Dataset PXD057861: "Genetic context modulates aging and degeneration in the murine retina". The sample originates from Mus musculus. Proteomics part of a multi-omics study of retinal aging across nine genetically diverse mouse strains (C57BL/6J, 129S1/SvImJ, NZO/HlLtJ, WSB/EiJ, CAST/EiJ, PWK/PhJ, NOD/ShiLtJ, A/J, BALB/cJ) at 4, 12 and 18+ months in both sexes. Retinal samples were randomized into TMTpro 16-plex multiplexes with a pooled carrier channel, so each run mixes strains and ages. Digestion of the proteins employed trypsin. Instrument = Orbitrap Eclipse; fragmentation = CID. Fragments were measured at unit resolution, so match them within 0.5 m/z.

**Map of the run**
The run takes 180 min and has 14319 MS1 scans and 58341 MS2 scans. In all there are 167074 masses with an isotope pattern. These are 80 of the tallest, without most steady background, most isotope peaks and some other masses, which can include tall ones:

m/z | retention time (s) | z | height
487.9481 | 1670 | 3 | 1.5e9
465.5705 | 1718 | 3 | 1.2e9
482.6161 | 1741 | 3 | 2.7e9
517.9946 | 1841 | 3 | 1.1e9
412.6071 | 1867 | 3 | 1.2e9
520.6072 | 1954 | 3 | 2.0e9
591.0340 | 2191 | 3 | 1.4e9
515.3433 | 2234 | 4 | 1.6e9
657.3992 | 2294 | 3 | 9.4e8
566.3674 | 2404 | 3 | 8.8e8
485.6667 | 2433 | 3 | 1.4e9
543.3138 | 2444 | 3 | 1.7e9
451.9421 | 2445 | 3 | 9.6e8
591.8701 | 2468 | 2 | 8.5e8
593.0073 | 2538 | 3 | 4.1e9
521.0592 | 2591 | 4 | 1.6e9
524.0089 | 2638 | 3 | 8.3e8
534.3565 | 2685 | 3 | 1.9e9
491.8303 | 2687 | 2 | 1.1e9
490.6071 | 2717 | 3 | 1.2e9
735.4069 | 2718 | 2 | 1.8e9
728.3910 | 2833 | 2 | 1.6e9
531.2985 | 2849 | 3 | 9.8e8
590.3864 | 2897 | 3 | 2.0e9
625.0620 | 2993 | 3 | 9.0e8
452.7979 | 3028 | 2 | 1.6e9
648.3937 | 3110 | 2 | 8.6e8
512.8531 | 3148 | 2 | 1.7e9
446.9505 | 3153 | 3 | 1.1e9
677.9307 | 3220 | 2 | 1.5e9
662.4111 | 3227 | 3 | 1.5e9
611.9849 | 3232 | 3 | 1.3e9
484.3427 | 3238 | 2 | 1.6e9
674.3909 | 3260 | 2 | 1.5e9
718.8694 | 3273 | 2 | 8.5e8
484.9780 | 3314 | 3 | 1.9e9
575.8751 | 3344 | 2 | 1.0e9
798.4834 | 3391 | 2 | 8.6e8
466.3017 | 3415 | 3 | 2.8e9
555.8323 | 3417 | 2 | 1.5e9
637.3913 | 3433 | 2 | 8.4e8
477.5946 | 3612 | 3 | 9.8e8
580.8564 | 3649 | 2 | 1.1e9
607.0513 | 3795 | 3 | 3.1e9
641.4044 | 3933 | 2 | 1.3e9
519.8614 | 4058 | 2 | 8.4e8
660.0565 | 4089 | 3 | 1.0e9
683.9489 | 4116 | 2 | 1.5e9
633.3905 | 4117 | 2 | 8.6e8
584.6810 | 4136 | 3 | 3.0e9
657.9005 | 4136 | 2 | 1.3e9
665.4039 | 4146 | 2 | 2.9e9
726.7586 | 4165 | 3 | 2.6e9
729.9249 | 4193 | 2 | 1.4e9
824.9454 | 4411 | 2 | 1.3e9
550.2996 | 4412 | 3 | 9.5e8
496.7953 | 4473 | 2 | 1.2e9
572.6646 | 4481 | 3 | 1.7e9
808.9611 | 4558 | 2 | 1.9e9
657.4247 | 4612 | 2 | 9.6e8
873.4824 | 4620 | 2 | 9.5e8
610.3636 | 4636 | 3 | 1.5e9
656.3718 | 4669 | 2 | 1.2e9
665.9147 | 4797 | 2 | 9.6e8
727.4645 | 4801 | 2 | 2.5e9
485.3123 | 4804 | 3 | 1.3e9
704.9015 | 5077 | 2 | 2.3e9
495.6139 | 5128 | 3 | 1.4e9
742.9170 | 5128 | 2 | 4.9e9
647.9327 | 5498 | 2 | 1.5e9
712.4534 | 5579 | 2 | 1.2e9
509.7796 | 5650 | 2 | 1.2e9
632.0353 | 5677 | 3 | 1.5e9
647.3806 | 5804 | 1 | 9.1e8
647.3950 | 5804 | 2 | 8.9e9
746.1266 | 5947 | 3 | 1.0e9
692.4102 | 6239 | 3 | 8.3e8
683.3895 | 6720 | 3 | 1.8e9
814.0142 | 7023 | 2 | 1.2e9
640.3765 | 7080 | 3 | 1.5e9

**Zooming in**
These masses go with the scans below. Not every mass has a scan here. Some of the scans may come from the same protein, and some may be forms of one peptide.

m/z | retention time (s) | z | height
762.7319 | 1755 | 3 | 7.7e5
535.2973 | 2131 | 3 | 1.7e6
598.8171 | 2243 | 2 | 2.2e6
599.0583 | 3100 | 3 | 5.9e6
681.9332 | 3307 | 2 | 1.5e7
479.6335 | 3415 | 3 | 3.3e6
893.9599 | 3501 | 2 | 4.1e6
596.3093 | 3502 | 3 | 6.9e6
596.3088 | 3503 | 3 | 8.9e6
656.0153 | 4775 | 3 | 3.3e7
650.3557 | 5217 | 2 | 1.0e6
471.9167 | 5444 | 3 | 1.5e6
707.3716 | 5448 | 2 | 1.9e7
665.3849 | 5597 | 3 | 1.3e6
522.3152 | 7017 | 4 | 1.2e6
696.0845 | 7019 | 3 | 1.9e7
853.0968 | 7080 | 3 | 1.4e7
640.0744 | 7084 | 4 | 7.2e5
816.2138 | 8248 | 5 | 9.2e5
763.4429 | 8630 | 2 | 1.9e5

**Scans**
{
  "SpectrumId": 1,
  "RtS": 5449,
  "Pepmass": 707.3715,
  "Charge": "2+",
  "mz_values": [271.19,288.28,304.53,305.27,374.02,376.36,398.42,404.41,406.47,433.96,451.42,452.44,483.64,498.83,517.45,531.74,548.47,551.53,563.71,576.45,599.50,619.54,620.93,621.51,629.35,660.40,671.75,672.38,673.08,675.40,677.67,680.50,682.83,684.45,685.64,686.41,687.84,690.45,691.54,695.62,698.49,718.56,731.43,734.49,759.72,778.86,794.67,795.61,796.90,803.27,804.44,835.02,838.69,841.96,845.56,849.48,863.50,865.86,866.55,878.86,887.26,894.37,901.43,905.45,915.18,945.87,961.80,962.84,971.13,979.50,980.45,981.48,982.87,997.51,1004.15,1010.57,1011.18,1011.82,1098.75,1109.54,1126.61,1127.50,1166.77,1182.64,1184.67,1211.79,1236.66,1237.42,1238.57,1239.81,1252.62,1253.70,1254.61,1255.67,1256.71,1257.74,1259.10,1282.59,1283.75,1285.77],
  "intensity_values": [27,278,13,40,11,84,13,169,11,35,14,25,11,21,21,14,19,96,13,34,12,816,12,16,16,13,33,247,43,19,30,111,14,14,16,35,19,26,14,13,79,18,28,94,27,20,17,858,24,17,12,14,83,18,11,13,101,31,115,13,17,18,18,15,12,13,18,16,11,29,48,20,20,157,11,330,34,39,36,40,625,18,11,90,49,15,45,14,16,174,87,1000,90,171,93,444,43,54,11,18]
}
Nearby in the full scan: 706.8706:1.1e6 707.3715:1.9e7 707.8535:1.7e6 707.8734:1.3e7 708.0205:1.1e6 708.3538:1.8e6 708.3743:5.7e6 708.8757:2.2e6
Interpretation: (+304.21)-VFEDAMEIR
Confidence: almost certain, 99%
From: Nucleolin (Ncl, P09405)
Peak assignments: {"y(2)": 288.28, "y(5)": 619.54, "y(6)": 734.49, "y(7)": 863.50, "y(8)": 1010.57, "b(1)": 404.41, "b(2)": 551.53, "b(3)": 680.50, "b(4)": 795.61, "b(5)": 866.55, "b(6)": 997.51, "b(7)": 1126.61, "b(8)": 1239.81, "y(2)-NH3": 271.19, "b(6)-H2O": 979.50, "a(1)": 376.36, "a(7)": 1098.75, "precursor-H2O++": 698.49, "b(7) isotope": 1127.50}

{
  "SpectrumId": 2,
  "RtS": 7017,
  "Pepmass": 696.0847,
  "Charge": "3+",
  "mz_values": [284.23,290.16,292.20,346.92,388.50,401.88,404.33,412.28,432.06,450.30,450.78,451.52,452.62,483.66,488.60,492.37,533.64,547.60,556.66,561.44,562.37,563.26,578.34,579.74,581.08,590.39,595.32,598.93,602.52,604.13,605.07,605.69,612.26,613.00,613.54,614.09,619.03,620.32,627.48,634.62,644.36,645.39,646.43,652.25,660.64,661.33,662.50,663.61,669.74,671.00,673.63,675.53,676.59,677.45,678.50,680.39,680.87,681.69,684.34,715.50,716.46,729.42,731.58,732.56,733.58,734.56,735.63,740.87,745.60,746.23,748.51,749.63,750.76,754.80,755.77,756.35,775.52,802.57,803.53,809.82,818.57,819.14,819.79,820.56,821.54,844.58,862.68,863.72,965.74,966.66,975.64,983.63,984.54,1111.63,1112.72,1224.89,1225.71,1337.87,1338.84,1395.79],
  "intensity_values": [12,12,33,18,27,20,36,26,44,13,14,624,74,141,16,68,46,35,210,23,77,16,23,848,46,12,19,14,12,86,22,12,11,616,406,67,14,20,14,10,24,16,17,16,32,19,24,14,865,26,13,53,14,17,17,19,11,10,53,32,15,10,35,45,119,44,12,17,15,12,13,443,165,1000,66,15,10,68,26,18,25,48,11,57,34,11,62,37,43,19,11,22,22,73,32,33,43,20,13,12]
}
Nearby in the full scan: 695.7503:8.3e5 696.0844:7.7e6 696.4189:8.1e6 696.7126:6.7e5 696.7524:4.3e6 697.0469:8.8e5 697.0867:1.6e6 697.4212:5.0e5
Interpretation: (+304.21)-VESLSYQLLGLQK(+304.21)
Confidence: almost certain, 99%
From: Lamin-B2 (Lmnb2, P21619)
Peak assignments: {"y(1)": 451.52, "y(2)": 579.74, "y(4)": 749.63, "y(5)": 862.68, "y(5)++": 432.06, "b(1)": 404.33, "b(4)": 733.58, "b(5)": 820.56, "b(6)": 983.63, "b(6)++": 492.37, "b(7)": 1111.63, "b(7)++": 556.66, "b(8)": 1224.89, "b(8)++": 613.00, "b(9)++": 669.74, "b(11)++": 754.80, "b(12)++": 818.57, "y(2)-H2O": 561.44, "y(3)-NH3": 675.53, "y(4)-H2O": 731.58, "y(4)-NH3": 732.56, "b(4)-H2O": 715.50, "b(5)-H2O": 802.57, "b(6)-H2O": 965.74, "b(6)-H2O++": 483.66, "b(8)-H2O++": 604.13, "b(9)-H2O++": 660.64, "y(1) isotope": 452.62, "y(3)-NH3 isotope": 676.59, "b(4)-H2O isotope": 716.46, "b(4) isotope": 734.56, "y(4) isotope": 750.76, "b(5)-H2O isotope": 803.53, "b(5) isotope": 821.54, "y(5) isotope": 863.72, "b(6)-H2O isotope": 966.66, "b(7) isotope": 1112.72}

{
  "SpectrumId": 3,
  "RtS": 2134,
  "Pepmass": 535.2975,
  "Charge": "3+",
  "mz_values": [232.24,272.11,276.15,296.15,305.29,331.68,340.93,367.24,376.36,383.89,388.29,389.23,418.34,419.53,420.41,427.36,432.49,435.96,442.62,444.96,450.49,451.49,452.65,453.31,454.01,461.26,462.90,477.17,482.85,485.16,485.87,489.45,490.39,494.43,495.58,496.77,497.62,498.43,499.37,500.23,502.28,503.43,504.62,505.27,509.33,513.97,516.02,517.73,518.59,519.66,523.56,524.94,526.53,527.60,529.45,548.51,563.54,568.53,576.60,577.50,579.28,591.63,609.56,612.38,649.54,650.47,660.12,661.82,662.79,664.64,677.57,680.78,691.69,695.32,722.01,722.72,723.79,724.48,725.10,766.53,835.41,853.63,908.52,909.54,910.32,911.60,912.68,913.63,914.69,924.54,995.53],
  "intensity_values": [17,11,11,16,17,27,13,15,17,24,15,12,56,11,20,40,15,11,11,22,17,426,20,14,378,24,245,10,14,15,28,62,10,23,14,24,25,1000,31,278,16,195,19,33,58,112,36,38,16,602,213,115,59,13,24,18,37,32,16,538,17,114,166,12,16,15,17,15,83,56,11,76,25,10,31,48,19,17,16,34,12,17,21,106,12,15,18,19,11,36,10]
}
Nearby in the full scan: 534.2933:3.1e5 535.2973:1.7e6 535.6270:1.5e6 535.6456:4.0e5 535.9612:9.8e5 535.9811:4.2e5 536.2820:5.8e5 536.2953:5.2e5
Interpretation: (+304.21)-SSSEASAAASK(+304.21)
Confidence: almost certain, 99%
From: IQ motif and SEC7 domain-containing protein 3 (Iqsec3, Q3TES0)
Peak assignments: {"y(1)": 451.49, "y(3)": 609.56, "y(7)": 909.54, "y(8)++": 519.66, "y(9)++": 563.54, "b(5)": 766.53, "b(5)++": 383.89, "b(6)++": 427.36, "b(7)": 924.54, "b(7)++": 462.90, "b(8)++": 498.43, "b(10)++": 577.50, "y(3)-H2O": 591.63, "b(7)-H2O++": 454.01, "b(9)-H2O++": 524.94, "y(1) isotope": 452.65}

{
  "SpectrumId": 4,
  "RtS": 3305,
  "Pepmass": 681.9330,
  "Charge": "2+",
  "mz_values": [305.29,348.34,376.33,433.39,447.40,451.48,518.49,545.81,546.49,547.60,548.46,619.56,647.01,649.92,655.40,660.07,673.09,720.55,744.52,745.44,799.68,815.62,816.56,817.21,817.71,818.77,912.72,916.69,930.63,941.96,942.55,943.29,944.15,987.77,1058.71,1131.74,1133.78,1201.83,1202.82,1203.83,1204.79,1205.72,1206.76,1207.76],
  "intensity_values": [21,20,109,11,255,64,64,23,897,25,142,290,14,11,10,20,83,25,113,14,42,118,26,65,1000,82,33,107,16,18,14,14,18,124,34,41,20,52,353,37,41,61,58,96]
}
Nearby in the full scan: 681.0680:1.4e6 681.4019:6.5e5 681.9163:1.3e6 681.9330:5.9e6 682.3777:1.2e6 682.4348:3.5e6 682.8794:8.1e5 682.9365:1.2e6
Interpretation: (+304.21)-AAVPTPAK(+304.21)
Confidence: almost certain, 99%
From: Nucleolin (Ncl, P09405)
Peak assignments: {"y(1)": 451.48, "y(3)": 619.56, "y(4)": 720.55, "y(5)": 817.71, "y(6)": 916.69, "y(7)": 987.77, "b(1)": 376.33, "b(2)": 447.40, "b(3)": 546.49, "b(5)": 744.52, "b(7)": 912.72, "y(1)-H2O": 433.39, "y(5)-H2O": 799.68, "a(1)": 348.34, "a(3)": 518.49, "precursor-H2O++": 673.09, "b(3) isotope": 547.60, "b(5) isotope": 745.44, "y(5) isotope": 818.77}

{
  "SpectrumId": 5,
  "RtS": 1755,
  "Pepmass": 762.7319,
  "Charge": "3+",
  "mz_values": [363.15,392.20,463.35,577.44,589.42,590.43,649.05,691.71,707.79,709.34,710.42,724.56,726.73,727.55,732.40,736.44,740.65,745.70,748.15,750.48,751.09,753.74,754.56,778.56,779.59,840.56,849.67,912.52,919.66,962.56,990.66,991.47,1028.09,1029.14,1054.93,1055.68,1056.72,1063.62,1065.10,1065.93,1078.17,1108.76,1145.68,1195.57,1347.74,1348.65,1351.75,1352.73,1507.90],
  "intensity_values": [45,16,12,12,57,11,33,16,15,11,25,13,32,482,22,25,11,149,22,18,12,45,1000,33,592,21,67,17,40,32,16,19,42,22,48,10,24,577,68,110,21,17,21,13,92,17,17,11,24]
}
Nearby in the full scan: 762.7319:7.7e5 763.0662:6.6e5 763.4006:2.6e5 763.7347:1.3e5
Interpretation: (+304.21)-SANSDPNTSSK(+304.21)PESTR
Confidence: almost certain, 99%
From: General transcription factor 3C polypeptide 1 (Gtf3c1, Q8K284)
Peak assignments: {"y(3)": 363.15, "y(5)": 589.42, "y(9)++": 649.05, "y(11)": 1507.90, "y(11)++": 754.56, "b(5)": 779.59, "b(11)++": 849.67, "b(15)++": 1056.72, "y(11)-H2O++": 745.70, "b(11)-H2O++": 840.56, "y(5) isotope": 590.43}

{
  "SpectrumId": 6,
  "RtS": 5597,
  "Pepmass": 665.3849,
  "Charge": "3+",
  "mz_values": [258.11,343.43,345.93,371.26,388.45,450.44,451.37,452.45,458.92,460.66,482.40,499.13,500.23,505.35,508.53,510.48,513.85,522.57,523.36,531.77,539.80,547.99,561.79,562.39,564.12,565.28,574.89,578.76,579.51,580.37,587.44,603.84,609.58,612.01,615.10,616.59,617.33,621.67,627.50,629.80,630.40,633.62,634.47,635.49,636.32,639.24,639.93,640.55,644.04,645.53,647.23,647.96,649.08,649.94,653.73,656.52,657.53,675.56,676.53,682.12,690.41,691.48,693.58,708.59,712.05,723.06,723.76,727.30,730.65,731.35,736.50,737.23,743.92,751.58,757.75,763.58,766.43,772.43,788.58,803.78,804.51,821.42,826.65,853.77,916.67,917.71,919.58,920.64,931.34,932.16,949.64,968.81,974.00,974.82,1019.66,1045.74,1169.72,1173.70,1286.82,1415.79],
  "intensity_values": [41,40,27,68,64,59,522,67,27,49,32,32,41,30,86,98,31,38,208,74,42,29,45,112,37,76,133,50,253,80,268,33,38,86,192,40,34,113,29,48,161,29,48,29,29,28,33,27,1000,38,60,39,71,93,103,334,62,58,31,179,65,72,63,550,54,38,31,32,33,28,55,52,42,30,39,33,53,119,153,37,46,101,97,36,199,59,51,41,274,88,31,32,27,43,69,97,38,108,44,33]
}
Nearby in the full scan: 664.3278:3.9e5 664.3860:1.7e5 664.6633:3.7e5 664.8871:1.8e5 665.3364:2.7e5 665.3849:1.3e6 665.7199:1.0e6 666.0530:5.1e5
Interpretation: (+304.21)-IEQLQEQLEQK(+304.21)
Confidence: almost certain, 99%
From: Protein Hook homolog 1 (Hook1, Q8BIL5)
Peak assignments: {"y(1)": 451.37, "y(2)": 579.51, "y(5)": 949.64, "b(3)": 675.56, "b(4)": 788.58, "b(5)": 916.67, "b(5)++": 458.92, "b(6)": 1045.74, "b(6)++": 523.36, "b(7)": 1173.70, "b(7)++": 587.44, "b(8)": 1286.82, "b(8)++": 644.04, "b(9)": 1415.79, "b(10)++": 772.43, "y(2)-NH3": 562.39, "y(3)-NH3": 691.48, "y(3) or b(9)++": 708.59, "y(1) isotope": 452.45, "y(2) isotope": 580.37, "b(3) isotope": 676.53, "b(5) isotope": 917.71}

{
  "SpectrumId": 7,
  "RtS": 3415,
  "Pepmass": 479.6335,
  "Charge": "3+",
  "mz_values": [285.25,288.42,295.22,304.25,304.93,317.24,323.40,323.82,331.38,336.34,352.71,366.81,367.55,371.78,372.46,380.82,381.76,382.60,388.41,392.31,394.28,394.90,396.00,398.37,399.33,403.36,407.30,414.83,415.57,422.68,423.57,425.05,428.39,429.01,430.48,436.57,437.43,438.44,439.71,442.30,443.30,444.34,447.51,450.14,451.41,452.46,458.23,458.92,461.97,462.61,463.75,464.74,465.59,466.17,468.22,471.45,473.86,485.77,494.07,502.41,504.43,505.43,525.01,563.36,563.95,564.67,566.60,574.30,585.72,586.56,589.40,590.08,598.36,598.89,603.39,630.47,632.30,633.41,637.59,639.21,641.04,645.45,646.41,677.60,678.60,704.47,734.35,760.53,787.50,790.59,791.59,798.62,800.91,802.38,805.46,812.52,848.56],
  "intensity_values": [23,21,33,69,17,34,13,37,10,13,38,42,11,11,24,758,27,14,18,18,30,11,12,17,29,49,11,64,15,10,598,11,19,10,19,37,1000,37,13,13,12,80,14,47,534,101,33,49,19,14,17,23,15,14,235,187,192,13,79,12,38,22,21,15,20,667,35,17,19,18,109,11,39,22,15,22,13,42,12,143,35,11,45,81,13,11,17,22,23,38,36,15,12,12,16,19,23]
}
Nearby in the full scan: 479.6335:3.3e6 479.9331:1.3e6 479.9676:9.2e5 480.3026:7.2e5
Interpretation: (+304.21)-FHGNIIK(+304.21)
Confidence: almost certain, 98%
From: a variant or close relative of RNA-binding protein FUS (Fus, P56959)
Peak assignments: {"y(1)": 451.41, "y(2)": 564.67, "y(3)": 677.60, "y(5)": 848.56, "b(2)": 589.40, "b(3)": 646.41, "b(4)": 760.53, "b(4)++": 380.82, "b(5)++": 437.43, "precursor-H2O+++": 473.86, "y(3) isotope": 678.60}

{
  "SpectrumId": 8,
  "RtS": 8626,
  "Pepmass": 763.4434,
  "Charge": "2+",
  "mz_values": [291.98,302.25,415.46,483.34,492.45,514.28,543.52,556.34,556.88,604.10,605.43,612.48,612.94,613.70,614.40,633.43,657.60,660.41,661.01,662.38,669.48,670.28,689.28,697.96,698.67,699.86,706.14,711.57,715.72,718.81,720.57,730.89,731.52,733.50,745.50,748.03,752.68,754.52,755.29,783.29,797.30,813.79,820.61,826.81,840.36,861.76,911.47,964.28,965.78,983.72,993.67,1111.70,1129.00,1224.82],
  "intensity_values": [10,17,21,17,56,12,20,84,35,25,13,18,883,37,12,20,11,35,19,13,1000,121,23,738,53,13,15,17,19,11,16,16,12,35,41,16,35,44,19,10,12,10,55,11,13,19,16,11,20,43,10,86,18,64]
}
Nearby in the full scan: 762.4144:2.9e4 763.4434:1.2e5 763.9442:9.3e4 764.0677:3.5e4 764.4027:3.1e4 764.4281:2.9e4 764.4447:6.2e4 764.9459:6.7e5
Compared with scan 2, this peptide measures about 560.36 Da lighter. Shared peaks include scan 2's b(4), b(5), b(6), b(7) and b(8).
Interpretation: (+304.21)-VESLSYQLLGL
Confidence: highly likely, 90%
From: Lamin-B2 (Lmnb2, P21619)
Peak assignments: {"y(4)": 415.46, "b(4)": 733.50, "b(5)": 820.61, "b(6)": 983.72, "b(7)": 1111.70, "b(8)": 1224.82, "precursor-H2O++": 754.52}

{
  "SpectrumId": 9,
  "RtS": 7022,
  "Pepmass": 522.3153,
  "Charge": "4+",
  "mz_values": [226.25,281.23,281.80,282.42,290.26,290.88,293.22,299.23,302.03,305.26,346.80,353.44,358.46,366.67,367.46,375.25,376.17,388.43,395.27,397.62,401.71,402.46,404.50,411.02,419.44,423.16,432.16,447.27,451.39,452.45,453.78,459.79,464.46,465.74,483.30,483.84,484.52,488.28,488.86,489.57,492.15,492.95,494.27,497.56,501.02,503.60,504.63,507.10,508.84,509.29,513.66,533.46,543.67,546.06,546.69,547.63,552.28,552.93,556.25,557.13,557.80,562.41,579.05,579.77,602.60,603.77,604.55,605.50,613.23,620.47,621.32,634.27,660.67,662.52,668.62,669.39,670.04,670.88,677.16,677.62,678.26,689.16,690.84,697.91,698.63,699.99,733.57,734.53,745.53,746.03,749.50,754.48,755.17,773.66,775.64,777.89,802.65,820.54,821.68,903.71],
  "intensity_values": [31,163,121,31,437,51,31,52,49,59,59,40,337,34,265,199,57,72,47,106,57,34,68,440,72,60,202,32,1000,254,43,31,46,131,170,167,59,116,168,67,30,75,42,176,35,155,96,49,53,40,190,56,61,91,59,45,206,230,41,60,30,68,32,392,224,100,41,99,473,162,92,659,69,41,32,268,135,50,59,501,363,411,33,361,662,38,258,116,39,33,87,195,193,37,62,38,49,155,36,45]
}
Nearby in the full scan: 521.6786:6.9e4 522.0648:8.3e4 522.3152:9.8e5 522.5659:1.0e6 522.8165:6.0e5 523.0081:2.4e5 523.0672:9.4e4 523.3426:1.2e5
Same neutral mass as scan 2, at another charge and at about the same time. The peaks in common include scan 2's b(4), b(5), b(8)++, b(9)++, b(11)++, y(1), y(4) and y(5)++.
Interpretation: (+304.21)-VESLSYQLLGLQK(+304.21)
Confidence: almost certain, 99%
From: Lamin-B2 (Lmnb2, P21619)
Peak assignments: {"y(1)": 451.39, "y(2)++": 290.26, "y(4)": 749.50, "y(5)++": 432.16, "y(6)++": 488.28, "y(8)++": 634.27, "y(9)++": 677.62, "b(1)": 404.50, "b(2)": 533.46, "b(3)": 620.47, "b(4)": 733.57, "b(5)": 820.54, "b(5)++": 411.02, "b(8)++": 613.23, "b(9)++": 669.39, "b(10)++": 697.91, "b(11)++": 754.48, "b(10)-H2O++": 689.16, "y(1) isotope": 452.45, "b(4) isotope": 734.53, "b(5) isotope": 821.68}

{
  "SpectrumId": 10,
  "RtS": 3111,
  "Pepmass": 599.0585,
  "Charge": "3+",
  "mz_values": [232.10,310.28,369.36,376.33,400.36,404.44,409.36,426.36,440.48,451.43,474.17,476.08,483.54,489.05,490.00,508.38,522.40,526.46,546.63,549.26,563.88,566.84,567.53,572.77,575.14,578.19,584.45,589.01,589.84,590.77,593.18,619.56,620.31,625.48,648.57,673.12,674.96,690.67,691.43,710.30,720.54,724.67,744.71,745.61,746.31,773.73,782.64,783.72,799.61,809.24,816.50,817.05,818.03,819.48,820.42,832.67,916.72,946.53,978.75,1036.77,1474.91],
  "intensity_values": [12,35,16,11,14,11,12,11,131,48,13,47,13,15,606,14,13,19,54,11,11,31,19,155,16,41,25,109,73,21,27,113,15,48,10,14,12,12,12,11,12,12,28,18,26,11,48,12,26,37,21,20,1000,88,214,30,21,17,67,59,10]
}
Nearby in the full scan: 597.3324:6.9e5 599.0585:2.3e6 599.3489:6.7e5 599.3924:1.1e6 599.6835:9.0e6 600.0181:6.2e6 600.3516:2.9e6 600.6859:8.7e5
Against scan 4, the neutral mass is about 432.30 Da heavier. The peaks in common include that scan's y(1), y(3) and y(6). Shifted by that mass: scan 4's b(3) to 978.75 (b(4) here).
Interpretation: (+304.21)-K(+304.21)AAVPTPAK(+304.21)
Confidence: almost certain, 99%
From: Nucleolin (Ncl, P09405)
Peak assignments: {"y(1)": 451.43, "y(3)": 619.56, "y(3)++": 310.28, "y(6)": 916.72, "b(3)++": 440.48, "b(4)": 978.75, "b(4)++": 490.00, "b(6)++": 589.01, "y(5)-H2O": 799.61, "precursor-H2O+++": 593.18}

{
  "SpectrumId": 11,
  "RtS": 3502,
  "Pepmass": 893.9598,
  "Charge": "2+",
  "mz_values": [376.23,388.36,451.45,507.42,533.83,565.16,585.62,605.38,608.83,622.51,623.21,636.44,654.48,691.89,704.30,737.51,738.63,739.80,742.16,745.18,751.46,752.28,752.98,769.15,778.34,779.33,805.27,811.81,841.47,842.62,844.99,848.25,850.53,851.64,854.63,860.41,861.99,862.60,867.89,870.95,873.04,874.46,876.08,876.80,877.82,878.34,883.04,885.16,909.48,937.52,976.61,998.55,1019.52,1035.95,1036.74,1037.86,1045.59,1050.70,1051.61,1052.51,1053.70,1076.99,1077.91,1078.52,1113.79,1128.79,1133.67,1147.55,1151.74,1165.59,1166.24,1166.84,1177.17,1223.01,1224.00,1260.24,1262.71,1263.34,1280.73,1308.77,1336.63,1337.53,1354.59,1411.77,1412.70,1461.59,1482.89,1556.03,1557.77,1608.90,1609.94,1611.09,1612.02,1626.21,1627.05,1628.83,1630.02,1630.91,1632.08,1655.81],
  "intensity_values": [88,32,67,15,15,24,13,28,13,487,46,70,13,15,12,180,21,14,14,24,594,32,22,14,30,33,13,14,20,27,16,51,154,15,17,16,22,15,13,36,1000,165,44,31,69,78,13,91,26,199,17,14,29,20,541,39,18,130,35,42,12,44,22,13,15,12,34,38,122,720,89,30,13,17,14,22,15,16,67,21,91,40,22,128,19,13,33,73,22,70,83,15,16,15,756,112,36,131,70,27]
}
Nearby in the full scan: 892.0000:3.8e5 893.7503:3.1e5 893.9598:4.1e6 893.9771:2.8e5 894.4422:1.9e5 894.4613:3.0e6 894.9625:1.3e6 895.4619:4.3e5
Interpretation: (+304.21)-AMEDGEIDGNK(+304.21)
Confidence: almost certain, 99%
From: Nucleolin (Ncl, P09405)
Peak assignments: {"y(1)": 451.45, "y(3)": 622.51, "y(4)": 737.51, "y(5)": 850.53, "y(7)": 1036.74, "y(8)": 1151.74, "y(9)": 1280.73, "y(10)": 1411.77, "b(1)": 376.23, "b(3)": 636.44, "b(4)": 751.46, "b(6)": 937.52, "b(7)": 1050.70, "b(8)": 1165.59, "b(10)": 1336.63, "y(3)-NH3": 605.38, "y(8)-H2O": 1133.67, "b(8)-H2O": 1147.55, "a(6)": 909.48, "a(10)": 1308.77, "precursor-H2O++": 885.16, "y(4) isotope": 738.63, "b(4) isotope": 752.28, "y(5) isotope": 851.64, "y(7) isotope": 1037.86, "b(7) isotope": 1051.61, "b(10) isotope": 1337.53, "y(10) isotope": 1412.70}

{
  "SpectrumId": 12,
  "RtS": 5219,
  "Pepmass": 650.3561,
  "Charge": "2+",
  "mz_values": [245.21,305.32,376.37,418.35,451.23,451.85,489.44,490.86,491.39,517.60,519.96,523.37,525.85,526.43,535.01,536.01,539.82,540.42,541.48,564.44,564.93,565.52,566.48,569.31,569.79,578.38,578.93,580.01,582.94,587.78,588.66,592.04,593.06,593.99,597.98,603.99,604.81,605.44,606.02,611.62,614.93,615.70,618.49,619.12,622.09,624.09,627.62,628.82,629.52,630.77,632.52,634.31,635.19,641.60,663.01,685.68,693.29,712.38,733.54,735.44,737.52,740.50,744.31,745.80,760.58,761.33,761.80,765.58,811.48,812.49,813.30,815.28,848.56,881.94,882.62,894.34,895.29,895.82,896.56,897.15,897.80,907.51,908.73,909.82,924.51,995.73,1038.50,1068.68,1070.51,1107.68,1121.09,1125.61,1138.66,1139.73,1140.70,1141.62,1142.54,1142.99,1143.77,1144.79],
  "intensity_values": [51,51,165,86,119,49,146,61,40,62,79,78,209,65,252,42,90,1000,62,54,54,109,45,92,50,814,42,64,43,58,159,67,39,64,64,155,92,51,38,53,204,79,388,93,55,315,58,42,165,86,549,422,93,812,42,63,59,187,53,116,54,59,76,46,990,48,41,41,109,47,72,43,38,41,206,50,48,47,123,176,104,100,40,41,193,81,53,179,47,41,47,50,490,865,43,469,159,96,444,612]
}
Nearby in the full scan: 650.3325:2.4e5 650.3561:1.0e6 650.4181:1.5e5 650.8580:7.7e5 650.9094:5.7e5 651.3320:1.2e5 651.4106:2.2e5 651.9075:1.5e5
Interpretation: (+304.21)-ALVGDFMSR
Confidence: almost certain, 99%
From: General transcription factor 3C polypeptide 1 (Gtf3c1, Q8K284)
Peak assignments: {"y(4)": 540.42, "y(6)": 712.38, "y(7)": 811.48, "y(8)": 924.51, "b(1)": 376.37, "b(2)": 489.44, "b(3)": 588.66, "b(5)": 760.58, "b(8)": 1125.61, "y(2)-NH3": 245.21, "y(4)-NH3": 523.37, "b(8)-H2O": 1107.68, "y(8)-NH3 or b(6)": 907.51, "precursor-H2O++": 641.60, "y(4) isotope": 541.48, "y(7) isotope": 812.49}

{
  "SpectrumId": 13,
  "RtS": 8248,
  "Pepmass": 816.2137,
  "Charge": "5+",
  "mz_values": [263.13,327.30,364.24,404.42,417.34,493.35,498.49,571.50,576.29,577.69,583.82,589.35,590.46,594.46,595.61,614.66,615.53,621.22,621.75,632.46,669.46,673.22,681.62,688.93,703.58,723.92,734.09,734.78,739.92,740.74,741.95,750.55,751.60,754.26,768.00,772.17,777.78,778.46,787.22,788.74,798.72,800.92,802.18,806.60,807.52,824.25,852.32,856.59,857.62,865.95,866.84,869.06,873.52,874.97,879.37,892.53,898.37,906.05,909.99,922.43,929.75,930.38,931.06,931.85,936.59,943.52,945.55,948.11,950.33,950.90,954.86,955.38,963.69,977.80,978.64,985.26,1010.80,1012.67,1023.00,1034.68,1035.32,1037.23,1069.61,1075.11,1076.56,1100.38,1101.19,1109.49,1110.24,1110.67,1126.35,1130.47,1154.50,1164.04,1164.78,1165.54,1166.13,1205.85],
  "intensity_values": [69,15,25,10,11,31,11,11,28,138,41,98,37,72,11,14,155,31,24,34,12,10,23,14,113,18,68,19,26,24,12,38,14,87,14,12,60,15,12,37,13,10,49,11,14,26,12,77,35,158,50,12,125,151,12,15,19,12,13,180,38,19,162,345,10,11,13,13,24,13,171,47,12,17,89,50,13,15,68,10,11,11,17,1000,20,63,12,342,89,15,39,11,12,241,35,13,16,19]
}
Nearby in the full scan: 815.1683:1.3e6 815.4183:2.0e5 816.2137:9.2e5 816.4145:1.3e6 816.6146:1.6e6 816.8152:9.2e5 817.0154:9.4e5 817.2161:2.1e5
Interpretation: (+304.21)-AMAALTDHPYASLTLPDDAASDC(+57.02)LFLRPGLPGATPF
Confidence: highly likely, 90%
From: Putative hydrolase DDAH2 (Ddah2, Q99LD8)
Peak assignments: {"y(2)": 263.13, "y(3)": 364.24, "y(6)": 589.35, "y(9)": 856.59, "y(21)++": 1109.49, "b(7)": 978.64, "b(15)++": 931.06, "b(30)+++": 1164.04, "y(6) isotope": 590.46, "y(9) isotope": 857.62}

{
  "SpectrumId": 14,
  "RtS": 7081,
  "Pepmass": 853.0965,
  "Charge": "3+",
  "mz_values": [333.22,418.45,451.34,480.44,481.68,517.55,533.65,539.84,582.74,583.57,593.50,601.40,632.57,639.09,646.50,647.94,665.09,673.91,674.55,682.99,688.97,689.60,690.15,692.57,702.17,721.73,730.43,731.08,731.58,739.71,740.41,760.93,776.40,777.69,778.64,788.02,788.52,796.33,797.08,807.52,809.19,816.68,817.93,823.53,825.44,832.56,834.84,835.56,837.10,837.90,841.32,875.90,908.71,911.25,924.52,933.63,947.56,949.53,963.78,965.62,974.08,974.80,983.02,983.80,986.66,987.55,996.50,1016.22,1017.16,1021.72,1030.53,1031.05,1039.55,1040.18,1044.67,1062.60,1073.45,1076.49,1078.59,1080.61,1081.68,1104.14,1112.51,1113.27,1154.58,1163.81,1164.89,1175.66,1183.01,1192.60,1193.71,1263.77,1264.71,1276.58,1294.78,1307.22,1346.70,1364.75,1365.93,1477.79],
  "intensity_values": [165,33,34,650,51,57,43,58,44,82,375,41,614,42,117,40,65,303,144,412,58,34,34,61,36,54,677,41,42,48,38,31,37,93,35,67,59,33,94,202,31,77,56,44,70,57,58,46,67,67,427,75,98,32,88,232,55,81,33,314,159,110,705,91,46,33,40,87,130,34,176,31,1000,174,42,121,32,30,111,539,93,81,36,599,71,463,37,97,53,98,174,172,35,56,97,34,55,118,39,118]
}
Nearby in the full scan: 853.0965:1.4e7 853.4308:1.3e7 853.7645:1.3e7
Interpretation: (+304.21)-IVEMGDENATLDGTDVLFTGR
Confidence: almost certain, 99%
From: Putative hydrolase DDAH2 (Ddah2, Q99LD8)
Peak assignments: {"y(3)": 333.22, "y(4)": 480.44, "y(5)": 593.50, "y(6)": 692.57, "y(7)": 807.52, "y(8)": 908.71, "y(9)": 965.62, "y(10)": 1080.61, "y(11)": 1193.71, "y(12)": 1294.78, "y(12)++": 647.94, "y(14)++": 740.41, "b(1)": 418.45, "b(2)": 517.55, "b(3)": 646.50, "b(6)": 949.53, "b(7)": 1078.59, "b(8)": 1192.60, "b(9)": 1263.77, "b(9)++": 632.57, "b(10)": 1364.75, "b(10)++": 682.99, "b(11)": 1477.79, "b(12)++": 797.08, "b(13)++": 825.44, "b(15)++": 933.63, "b(16)++": 983.02, "b(17)++": 1039.55, "b(18)++": 1113.27, "b(19)++": 1163.81, "b(10)-H2O": 1346.70, "b(10)-H2O++": 673.91, "b(11)-H2O++": 730.43, "b(15)-H2O++": 924.52, "b(16)-H2O++": 974.08, "b(17)-H2O++": 1030.53, "b(18)-H2O++": 1104.14, "b(8)-NH3 or y(11)-H2O": 1175.66, "y(10) isotope": 1081.68, "b(9) isotope": 1264.71}

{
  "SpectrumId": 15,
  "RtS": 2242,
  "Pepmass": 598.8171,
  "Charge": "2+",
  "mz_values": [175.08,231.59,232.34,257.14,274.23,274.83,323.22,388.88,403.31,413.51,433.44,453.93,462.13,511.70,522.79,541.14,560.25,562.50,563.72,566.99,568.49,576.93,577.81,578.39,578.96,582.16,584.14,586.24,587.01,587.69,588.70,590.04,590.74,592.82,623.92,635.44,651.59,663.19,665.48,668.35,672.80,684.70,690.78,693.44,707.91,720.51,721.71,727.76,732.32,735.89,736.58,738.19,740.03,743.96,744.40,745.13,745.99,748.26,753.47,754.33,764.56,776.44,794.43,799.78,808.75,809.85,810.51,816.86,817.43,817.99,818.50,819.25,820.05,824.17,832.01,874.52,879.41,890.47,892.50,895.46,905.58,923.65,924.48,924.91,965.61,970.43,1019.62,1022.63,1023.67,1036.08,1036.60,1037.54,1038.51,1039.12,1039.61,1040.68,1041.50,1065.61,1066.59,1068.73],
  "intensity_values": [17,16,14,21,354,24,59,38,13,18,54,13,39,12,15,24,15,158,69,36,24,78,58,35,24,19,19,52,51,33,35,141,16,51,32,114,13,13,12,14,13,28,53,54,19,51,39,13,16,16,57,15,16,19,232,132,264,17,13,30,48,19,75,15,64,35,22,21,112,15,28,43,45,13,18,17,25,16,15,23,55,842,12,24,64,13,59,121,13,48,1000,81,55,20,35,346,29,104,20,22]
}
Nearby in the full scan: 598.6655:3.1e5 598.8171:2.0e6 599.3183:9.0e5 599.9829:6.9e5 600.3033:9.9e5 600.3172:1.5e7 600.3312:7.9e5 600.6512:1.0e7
Interpretation: (+304.21)-QEMTEVR
Confidence: almost certain, 98%
From: Lamin-B2 (Lmnb2, P21619)
Peak assignments: {"y(2)": 274.23, "y(5)": 635.44, "y(6)": 764.56, "b(1)": 433.44, "b(2)": 562.50, "b(3)": 693.44, "b(4)": 794.43, "b(5)": 923.65, "b(6)": 1022.63, "b(5)-H2O": 905.58, "precursor-H2O++": 590.04, "b(5) isotope": 924.48, "b(6) isotope": 1023.67}

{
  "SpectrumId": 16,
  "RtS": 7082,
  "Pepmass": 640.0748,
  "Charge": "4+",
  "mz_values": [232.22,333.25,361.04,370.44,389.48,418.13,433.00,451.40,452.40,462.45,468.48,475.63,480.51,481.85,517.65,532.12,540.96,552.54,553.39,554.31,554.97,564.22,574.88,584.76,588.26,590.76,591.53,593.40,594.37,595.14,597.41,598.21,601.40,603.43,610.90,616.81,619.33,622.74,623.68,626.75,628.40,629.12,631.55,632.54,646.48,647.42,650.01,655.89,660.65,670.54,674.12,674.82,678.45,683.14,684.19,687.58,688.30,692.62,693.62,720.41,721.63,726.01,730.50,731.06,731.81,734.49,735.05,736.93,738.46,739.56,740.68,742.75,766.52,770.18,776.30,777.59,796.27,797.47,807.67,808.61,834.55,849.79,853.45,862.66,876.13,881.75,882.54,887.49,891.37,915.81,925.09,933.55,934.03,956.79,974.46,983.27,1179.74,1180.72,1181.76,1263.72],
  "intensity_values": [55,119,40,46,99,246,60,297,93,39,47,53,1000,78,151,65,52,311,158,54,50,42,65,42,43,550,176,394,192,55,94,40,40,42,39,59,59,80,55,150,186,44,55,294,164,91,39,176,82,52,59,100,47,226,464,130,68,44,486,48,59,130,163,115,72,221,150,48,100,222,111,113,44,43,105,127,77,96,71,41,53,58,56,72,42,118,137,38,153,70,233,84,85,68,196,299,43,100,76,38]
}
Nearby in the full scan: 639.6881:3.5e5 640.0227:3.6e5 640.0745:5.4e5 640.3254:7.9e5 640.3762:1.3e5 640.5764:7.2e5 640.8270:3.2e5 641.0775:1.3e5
Same neutral mass as scan 14, at another charge and at about the same time. Shared peaks include scan 14's b(10)++, b(15)++, b(16)++, y(3), y(4), y(5), y(6) and y(7).
Interpretation: (+304.21)-IVEMGDENATLDGTDVLFTGR
Confidence: almost certain, 99%
From: Putative hydrolase DDAH2 (Ddah2, Q99LD8)
Peak assignments: {"y(2)": 232.22, "y(3)": 333.25, "y(4)": 480.51, "y(5)": 593.40, "y(6)": 692.62, "y(7)": 807.67, "y(10)++": 540.96, "y(11)++": 597.41, "y(16)++": 862.66, "b(3)": 646.48, "b(4)": 777.59, "b(5)": 834.55, "b(9)": 1263.72, "b(10)++": 683.14, "b(11)++": 739.56, "b(14)++": 876.13, "b(15)++": 933.55, "b(16)++": 983.27, "b(3)-H2O": 628.40, "b(11)-H2O++": 730.50, "y(17)++ or y(8)-NH3": 891.37, "y(5) isotope": 594.37, "b(3) isotope": 647.42, "y(7) isotope": 808.61}

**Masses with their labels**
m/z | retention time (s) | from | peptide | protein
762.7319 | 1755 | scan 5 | (+304.21)-SANSDPNTSSK(+304.21)PESTR | Gtf3c1
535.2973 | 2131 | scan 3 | (+304.21)-SSSEASAAASK(+304.21) | Iqsec3
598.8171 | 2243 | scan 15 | (+304.21)-QEMTEVR | Lmnb2
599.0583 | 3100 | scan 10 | (+304.21)-K(+304.21)AAVPTPAK(+304.21) | Ncl
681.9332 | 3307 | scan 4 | (+304.21)-AAVPTPAK(+304.21) | Ncl
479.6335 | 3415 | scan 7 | (+304.21)-FHGNIIK(+304.21) | a variant or close relative of Fus
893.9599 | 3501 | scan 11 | (+304.21)-AMEDGEIDGNK(+304.21) | Ncl
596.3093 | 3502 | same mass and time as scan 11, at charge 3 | (+304.21)-AMEDGEIDGNK(+304.21) | Ncl
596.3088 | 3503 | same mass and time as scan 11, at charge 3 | (+304.21)-AMEDGEIDGNK(+304.21) | Ncl
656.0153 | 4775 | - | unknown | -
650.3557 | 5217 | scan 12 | (+304.21)-ALVGDFMSR | Gtf3c1
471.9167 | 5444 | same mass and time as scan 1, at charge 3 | (+304.21)-VFEDAMEIR | Ncl
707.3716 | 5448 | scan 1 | (+304.21)-VFEDAMEIR | Ncl
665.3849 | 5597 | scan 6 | (+304.21)-IEQLQEQLEQK(+304.21) | Hook1
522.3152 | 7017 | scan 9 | (+304.21)-VESLSYQLLGLQK(+304.21) | Lmnb2
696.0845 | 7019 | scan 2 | (+304.21)-VESLSYQLLGLQK(+304.21) | Lmnb2
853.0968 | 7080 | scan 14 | (+304.21)-IVEMGDENATLDGTDVLFTGR | Ddah2
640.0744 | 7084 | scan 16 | (+304.21)-IVEMGDENATLDGTDVLFTGR | Ddah2
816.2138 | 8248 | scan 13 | (+304.21)-AMAALTDHPYASLTLPDDAASDC(+57.02)LFLRPGLPGATPF | Ddah2
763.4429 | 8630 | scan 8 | (+304.21)-VESLSYQLLGL | Lmnb2

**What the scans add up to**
- Scans 1, 4, 10 and 11: 4 peptides of Nucleolin (Ncl, P09405). These scans cover residues 71-79, 414-422 and 626-636 of its 707 residues.
- Scans 2, 8, 9 and 15: 3 peptides of Lamin-B2 (Lmnb2, P21619). These scans cover residues 292-304 and 336-342 of its 596 residues.
- Scans 5 and 12: 2 peptides of General transcription factor 3C polypeptide 1 (Gtf3c1, Q8K284). These scans cover residues 748-763 and 1339-1347 of its 2101 residues.
- Scans 13, 14 and 16: 2 peptides of Putative hydrolase DDAH2 (Ddah2, Q99LD8). These scans cover residues 114-134 and 198-233 of its 285 residues.